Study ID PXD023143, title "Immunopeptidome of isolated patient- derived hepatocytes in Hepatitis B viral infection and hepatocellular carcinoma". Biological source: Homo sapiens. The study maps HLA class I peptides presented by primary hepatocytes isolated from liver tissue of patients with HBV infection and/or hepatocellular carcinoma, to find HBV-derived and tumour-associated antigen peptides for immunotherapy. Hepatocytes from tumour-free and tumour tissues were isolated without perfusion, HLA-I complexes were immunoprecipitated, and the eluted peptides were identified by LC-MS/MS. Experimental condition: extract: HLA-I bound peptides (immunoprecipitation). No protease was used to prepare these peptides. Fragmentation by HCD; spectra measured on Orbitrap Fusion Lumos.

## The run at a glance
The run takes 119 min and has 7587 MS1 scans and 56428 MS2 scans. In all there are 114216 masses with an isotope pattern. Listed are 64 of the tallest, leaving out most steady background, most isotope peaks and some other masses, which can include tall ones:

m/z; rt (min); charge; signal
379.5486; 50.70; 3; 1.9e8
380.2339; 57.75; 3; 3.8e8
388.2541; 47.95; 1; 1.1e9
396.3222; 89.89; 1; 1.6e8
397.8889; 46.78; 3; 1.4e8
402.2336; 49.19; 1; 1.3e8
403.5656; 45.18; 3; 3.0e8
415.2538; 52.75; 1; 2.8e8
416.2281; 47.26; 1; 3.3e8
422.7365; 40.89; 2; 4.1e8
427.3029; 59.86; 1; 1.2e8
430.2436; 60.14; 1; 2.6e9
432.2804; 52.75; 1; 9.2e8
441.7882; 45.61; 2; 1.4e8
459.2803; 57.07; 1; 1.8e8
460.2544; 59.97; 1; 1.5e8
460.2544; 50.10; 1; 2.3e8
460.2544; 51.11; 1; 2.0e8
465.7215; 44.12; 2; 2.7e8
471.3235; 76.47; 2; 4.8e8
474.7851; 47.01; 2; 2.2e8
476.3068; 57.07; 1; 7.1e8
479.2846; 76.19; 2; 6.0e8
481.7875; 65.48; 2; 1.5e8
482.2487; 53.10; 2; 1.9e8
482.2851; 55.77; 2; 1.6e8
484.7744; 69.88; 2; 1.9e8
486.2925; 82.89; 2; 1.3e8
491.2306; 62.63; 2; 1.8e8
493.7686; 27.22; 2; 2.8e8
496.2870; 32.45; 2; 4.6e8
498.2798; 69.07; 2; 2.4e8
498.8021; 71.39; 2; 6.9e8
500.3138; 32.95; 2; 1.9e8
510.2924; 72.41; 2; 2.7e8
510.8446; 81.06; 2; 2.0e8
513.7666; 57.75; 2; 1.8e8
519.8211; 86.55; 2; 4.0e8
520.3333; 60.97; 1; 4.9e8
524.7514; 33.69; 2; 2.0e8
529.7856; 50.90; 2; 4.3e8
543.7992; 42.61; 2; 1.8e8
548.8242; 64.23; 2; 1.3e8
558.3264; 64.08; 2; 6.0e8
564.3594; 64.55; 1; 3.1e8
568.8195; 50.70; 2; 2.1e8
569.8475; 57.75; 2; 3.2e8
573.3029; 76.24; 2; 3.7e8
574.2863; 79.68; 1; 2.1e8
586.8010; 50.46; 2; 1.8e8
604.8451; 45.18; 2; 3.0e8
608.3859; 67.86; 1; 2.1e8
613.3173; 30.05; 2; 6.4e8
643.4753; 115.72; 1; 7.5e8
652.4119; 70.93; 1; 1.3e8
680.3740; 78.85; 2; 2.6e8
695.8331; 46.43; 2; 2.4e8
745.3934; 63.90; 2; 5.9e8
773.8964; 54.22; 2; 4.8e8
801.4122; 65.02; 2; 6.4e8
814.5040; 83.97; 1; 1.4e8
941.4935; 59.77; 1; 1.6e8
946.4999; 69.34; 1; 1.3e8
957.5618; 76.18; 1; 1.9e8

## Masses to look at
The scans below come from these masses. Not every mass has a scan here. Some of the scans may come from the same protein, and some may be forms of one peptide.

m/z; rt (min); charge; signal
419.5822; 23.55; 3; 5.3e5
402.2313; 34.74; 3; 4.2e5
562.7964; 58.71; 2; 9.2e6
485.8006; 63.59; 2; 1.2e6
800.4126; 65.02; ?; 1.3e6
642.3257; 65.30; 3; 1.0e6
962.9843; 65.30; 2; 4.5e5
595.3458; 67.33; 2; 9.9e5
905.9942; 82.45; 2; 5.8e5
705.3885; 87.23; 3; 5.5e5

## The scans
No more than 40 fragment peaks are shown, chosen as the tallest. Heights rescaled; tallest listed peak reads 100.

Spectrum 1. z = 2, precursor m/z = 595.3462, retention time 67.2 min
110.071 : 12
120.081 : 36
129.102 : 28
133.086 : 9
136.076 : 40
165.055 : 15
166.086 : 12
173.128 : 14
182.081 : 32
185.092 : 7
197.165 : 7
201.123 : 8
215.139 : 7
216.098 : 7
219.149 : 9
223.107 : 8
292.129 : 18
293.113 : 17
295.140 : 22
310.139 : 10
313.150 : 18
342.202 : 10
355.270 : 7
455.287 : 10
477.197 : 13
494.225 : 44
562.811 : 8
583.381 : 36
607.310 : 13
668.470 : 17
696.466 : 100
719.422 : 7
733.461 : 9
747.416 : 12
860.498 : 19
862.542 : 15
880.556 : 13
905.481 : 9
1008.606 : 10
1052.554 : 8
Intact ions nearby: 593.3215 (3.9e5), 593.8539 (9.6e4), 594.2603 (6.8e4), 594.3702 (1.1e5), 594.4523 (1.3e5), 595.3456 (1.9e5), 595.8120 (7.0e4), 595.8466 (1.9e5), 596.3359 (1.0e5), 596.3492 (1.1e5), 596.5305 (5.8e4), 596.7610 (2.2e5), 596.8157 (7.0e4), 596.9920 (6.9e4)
Top hit: KLLEVIPSQY (99%)
From: Peroxisomal bifunctional enzyme (EHHADH, Q08426)
Peak annotations: 182.081 = y1 +Y, 310.139 = y2 +Q, 494.225 = y4 +PS, 607.310 = y5 +I, 355.270 = b3 +KLL, 583.381 = b5 +EV, 696.466 = b6 +I, 880.556 = b8 +PS, 1008.606 = b9 +Q, 292.129 = y2-H2O, 293.113 = y2-NH3, 477.197 = y4-NH3, 862.542 = b8-H2O, 668.470 = a6, 185.092 = internal-PS, 216.098 = internal-SQ, 295.140 = internal-PSQ-H2O, 313.150 = internal-PSQ, 342.202 = internal-LEV, 455.287 = internal-LLEV, 136.076 = imm. Y

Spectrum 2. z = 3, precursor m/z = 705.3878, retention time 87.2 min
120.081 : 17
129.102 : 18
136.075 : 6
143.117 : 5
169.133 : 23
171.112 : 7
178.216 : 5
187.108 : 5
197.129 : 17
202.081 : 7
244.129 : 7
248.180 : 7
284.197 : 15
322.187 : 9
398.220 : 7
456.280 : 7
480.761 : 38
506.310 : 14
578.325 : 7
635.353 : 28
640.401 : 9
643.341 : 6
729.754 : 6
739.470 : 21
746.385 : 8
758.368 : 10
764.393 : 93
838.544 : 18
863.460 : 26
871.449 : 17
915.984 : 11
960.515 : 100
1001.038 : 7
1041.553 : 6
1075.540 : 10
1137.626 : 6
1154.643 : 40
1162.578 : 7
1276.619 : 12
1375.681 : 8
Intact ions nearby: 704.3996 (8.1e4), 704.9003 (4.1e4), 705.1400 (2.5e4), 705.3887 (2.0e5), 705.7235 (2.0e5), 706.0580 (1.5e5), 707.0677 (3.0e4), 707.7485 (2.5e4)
Top hit: LGILDKVVNSDPVEEAIRF (99%)
From: Peroxisomal bifunctional enzyme (EHHADH, Q08426)
Peak annotations: 322.187 = y2 +RF, 506.310 = y4 +AI, 635.353 = y5 +E, 764.393 = y6 +E, 863.460 = y7 +V, 960.515 = y8 +P, 480.761 = y8++, 1075.540 = y9 +D, 1162.578 = y10 +S, 1276.619 = y11 +N, 1375.681 = y12 +V, 915.984 = y16++, 1001.038 = y18++ +GI, 171.112 = b2 +LG, 284.197 = b3 +I, 640.401 = b6 +LDK, 739.470 = b7 +V, 838.544 = b8 +V, 1154.643 = b11 +NSD, 746.385 = y6-H2O, 1137.626 = b11-NH3, 143.117 = a2, 169.133 = internal-PV-CO, 197.129 = internal-PV, 202.081 = internal-NS, 244.129 = internal-DK, 456.280 = internal-LDKV, 120.081 = imm. F

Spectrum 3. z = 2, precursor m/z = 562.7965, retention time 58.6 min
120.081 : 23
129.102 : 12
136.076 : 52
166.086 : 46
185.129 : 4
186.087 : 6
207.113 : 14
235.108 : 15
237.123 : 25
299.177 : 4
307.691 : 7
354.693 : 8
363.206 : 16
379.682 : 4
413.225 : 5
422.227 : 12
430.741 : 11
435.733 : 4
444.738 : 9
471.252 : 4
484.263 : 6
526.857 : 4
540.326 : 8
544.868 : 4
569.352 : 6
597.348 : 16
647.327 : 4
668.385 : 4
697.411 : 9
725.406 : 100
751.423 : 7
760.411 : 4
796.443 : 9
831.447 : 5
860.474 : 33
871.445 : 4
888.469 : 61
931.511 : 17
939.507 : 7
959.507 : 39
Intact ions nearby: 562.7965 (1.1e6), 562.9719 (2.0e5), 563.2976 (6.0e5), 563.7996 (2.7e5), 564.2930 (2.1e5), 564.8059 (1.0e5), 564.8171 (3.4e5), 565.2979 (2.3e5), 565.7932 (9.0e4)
Top hit: GQARALQYAF (99%)
From: Peroxisomal bifunctional enzyme (EHHADH, Q08426)
Peak annotations: 166.086 = y1 +F, 237.123 = y2 +A, 939.507 = y8, 186.087 = b2 +GQ, 413.225 = b4 +AR, 484.263 = b5 +A, 597.348 = b6 +L, 299.177 = b6++, 725.406 = b7 +Q, 363.206 = b7++, 888.469 = b8 +Y, 444.738 = b8++, 959.507 = b9 +A, 354.693 = b7-NH3++, 871.445 = b8-NH3, 435.733 = b8-H2O++, 471.252 = b9-H2O++, 569.352 = a6, 697.411 = a7, 860.474 = a8, 931.511 = a9, 185.129 = internal-AL, 207.113 = internal-YA-CO, 235.108 = internal-YA, 120.081 = imm. F, 136.076 = imm. Y

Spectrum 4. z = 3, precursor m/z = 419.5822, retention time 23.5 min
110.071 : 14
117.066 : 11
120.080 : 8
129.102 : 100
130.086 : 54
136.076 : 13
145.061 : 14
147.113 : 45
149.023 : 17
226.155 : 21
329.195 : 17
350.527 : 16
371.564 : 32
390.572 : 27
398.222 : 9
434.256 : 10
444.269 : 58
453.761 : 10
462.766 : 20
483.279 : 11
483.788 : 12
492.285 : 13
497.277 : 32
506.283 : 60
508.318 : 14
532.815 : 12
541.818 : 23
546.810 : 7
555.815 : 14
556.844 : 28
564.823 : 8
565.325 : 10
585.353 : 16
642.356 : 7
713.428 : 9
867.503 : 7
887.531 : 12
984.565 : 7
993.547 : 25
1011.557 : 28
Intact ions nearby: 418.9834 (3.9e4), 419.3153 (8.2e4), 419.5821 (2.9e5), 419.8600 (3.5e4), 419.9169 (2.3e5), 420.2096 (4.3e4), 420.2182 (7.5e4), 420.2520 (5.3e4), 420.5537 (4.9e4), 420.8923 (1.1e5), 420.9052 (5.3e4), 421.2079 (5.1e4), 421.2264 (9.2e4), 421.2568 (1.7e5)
Top hit: SGPKPRLTSSVK (99%)
From: Peroxisomal bifunctional enzyme (EHHADH, Q08426)
Peak annotations: 147.113 = y1 +K, 887.531 = y8, 444.269 = y8++, 508.318 = y9++ +K, 556.844 = y10++ +P, 371.564 = y10+++, 585.353 = y11++ +G, 390.572 = y11+++, 145.061 = b2 +SG, 462.766 = b9++, 1011.557 = b10 +S, 506.283 = b10++, 555.815 = b11++ +V, 129.102 = y1-H2O, 130.086 = y1-NH3, 453.761 = b9-H2O++, 993.547 = b10-H2O, 497.277 = b10-H2O++, 546.810 = b11-H2O++, 117.066 = a2, 226.155 = internal-PK, 642.356 = internal-PRLTSS

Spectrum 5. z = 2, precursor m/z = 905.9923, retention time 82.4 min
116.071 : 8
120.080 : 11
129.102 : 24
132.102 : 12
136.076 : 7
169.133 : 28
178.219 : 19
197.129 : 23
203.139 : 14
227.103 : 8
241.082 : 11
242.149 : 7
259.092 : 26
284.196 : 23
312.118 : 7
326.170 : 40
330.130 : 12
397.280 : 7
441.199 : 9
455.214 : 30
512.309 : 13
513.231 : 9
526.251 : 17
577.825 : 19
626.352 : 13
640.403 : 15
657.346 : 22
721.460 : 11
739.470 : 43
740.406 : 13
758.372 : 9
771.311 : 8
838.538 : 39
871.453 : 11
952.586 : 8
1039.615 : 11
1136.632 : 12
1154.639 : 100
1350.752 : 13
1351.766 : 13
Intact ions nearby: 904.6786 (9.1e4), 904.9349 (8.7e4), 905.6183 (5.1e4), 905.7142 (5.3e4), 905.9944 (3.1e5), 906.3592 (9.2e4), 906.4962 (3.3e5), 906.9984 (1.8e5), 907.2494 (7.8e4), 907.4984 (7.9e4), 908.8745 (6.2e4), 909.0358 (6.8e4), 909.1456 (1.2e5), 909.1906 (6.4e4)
Relative to scan 2, this peptide measures about 303.17 Da lighter. Shared peaks include that scan's b3, b6, b7, b8 and b11. Moved by the same mass: scan 2's y4 to 203.139 (y2 here), y8 to 657.346 (y6 here).
Top hit: LGILDKVVNSDPVEEAI (99%)
From: Peroxisomal bifunctional enzyme (EHHADH, Q08426)
Peak annotations: 132.102 = y1 +I, 203.139 = y2 +A, 657.346 = y6, 284.196 = b3 +LGI, 397.280 = b4 +L, 512.309 = b5 +D, 640.403 = b6 +K, 739.470 = b7 +V, 838.538 = b8 +V, 952.586 = b9 +N, 1039.615 = b10 +S, 1154.639 = b11 +D, 577.825 = b11++, 626.352 = b12++ +P, 1350.752 = b13 +V, 740.406 = b14++ +E, 721.460 = b7-H2O, 1136.632 = b11-H2O, 169.133 = internal-PV-CO, 197.129 = internal-PV, 241.082 = internal-EE-H2O, 259.092 = internal-EE, 312.118 = internal-EEA-H2O, 326.170 = internal-PVE, 330.130 = internal-EEA, 441.199 = internal-DPVE, 455.214 = internal-PVEE, 526.251 = internal-PVEEA, 1351.766 = b13 isotope

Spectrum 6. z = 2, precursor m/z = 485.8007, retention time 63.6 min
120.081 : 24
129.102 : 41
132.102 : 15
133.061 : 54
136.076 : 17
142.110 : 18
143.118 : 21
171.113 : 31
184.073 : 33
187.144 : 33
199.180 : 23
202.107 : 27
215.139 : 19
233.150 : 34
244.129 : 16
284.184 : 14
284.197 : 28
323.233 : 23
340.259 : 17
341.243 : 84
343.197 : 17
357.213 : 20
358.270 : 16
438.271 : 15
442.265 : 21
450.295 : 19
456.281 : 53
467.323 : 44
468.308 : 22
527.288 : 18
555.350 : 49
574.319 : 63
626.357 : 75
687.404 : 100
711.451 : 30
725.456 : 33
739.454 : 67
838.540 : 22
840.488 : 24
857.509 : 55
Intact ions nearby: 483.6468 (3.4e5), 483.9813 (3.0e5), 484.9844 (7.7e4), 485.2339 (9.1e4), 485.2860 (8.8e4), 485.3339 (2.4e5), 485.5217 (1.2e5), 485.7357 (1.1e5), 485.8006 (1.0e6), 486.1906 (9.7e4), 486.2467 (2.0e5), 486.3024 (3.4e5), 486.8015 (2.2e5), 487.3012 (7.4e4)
Compared with scan 2, this peptide measures about 1143.55 Da lighter. The peaks in common include that scan's b2, b3 and b8. Shifted by that mass: that scan's y11 to 133.061 (y1 here).
Top hit: LGILDKVVN (98%)
From: Peroxisomal bifunctional enzyme (EHHADH, Q08426)
Peak annotations: 133.061 = y1 +N, 574.319 = y5, 687.404 = y6 +L, 857.509 = y8 +GI, 171.113 = b2 +LG, 284.197 = b3 +I, 838.540 = b8, 442.265 = y4-NH3, 840.488 = y8-NH3, 143.118 = a2, 343.197 = internal-DKV, 357.213 = internal-LDK, 456.281 = internal-LDKV

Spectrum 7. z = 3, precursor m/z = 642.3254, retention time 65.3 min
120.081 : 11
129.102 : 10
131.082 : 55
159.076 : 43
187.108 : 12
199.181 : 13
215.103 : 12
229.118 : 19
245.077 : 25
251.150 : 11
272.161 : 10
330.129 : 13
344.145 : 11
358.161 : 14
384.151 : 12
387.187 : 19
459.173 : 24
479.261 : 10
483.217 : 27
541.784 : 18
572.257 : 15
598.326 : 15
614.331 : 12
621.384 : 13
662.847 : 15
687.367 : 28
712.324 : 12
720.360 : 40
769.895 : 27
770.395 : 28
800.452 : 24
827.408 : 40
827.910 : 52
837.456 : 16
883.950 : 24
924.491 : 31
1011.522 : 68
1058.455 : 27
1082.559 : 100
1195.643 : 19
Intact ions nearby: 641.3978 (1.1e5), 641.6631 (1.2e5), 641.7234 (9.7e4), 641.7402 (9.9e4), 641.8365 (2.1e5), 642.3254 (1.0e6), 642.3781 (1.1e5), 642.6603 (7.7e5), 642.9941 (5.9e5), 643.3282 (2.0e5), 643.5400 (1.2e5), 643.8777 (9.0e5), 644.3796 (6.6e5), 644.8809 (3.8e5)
Top hit: SALDVDEIASSTDRPHLV (99%)
From: Peroxisomal bifunctional enzyme (EHHADH, Q08426)
Peak annotations: 621.384 = y5, 837.456 = y7 +TD, 924.491 = y8 +S, 1011.522 = y9 +S, 1082.559 = y10 +A, 541.784 = y10++, 1195.643 = y11 +I, 598.326 = y11++, 662.847 = y12++ +E, 720.360 = y13++ +D, 769.895 = y14++ +V, 827.408 = y15++ +D, 883.950 = y16++ +L, 159.076 = b2 +SA, 272.161 = b3 +L, 387.187 = b4 +D, 131.082 = a2, 187.108 = internal-DV-CO, 215.103 = internal-DV, 229.118 = internal-LD, 245.077 = internal-DE, 251.150 = internal-HL, 330.129 = internal-DVD, 344.145 = internal-VDE, 358.161 = internal-DEI, 459.173 = internal-DVDE, 770.395 = y14++ isotope, 827.910 = y15++ isotope

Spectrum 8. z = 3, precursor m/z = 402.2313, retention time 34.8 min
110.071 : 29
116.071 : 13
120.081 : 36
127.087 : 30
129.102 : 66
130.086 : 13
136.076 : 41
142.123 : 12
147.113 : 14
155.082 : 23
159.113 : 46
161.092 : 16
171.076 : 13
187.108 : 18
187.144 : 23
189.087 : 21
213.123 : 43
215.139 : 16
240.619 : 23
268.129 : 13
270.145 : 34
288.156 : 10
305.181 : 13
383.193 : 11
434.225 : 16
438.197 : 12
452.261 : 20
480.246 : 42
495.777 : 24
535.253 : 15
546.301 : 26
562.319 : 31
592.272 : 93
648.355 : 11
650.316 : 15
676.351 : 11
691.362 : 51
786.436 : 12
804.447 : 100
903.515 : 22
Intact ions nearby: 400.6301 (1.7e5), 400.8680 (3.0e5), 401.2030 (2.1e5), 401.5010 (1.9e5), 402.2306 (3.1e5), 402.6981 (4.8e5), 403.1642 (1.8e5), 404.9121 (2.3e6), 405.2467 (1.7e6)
Top hit: ITSVLEKEASK (99%)
From: Peroxisomal bifunctional enzyme (EHHADH, Q08426)
Peak annotations: 147.113 = y1 +K, 305.181 = y3 +AS, 434.225 = y4 +E, 562.319 = y5 +K, 691.362 = y6 +E, 804.447 = y7 +L, 903.515 = y8 +V, 452.261 = y8++, 495.777 = y9++ +S, 546.301 = y10++ +T, 215.139 = b2 +IT, 129.102 = y1-H2O, 130.086 = y1-NH3, 288.156 = y3-NH3, 786.436 = y7-H2O, 187.144 = a2

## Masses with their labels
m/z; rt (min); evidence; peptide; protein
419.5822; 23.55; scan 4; SGPKPRLTSSVK; EHHADH
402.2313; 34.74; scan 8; ITSVLEKEASK; EHHADH
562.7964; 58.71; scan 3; GQARALQYAF; EHHADH
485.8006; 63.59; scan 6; LGILDKVVN; EHHADH
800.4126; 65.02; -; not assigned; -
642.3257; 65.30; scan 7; SALDVDEIASSTDRPHLV; EHHADH
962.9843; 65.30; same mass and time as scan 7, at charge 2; SALDVDEIASSTDRPHLV; EHHADH
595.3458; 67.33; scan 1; KLLEVIPSQY; EHHADH
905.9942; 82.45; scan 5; LGILDKVVNSDPVEEAI; EHHADH
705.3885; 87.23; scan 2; LGILDKVVNSDPVEEAIRF; EHHADH

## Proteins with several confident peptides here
- Scans 1, 2, 3, 4, 5, 6, 7 and 8: 8 peptides of Peroxisomal bifunctional enzyme (EHHADH, Q08426). These scans cover residues 166-184, 263-272, 340-350, 359-370, 411-428 and 441-450 of its 723 residues.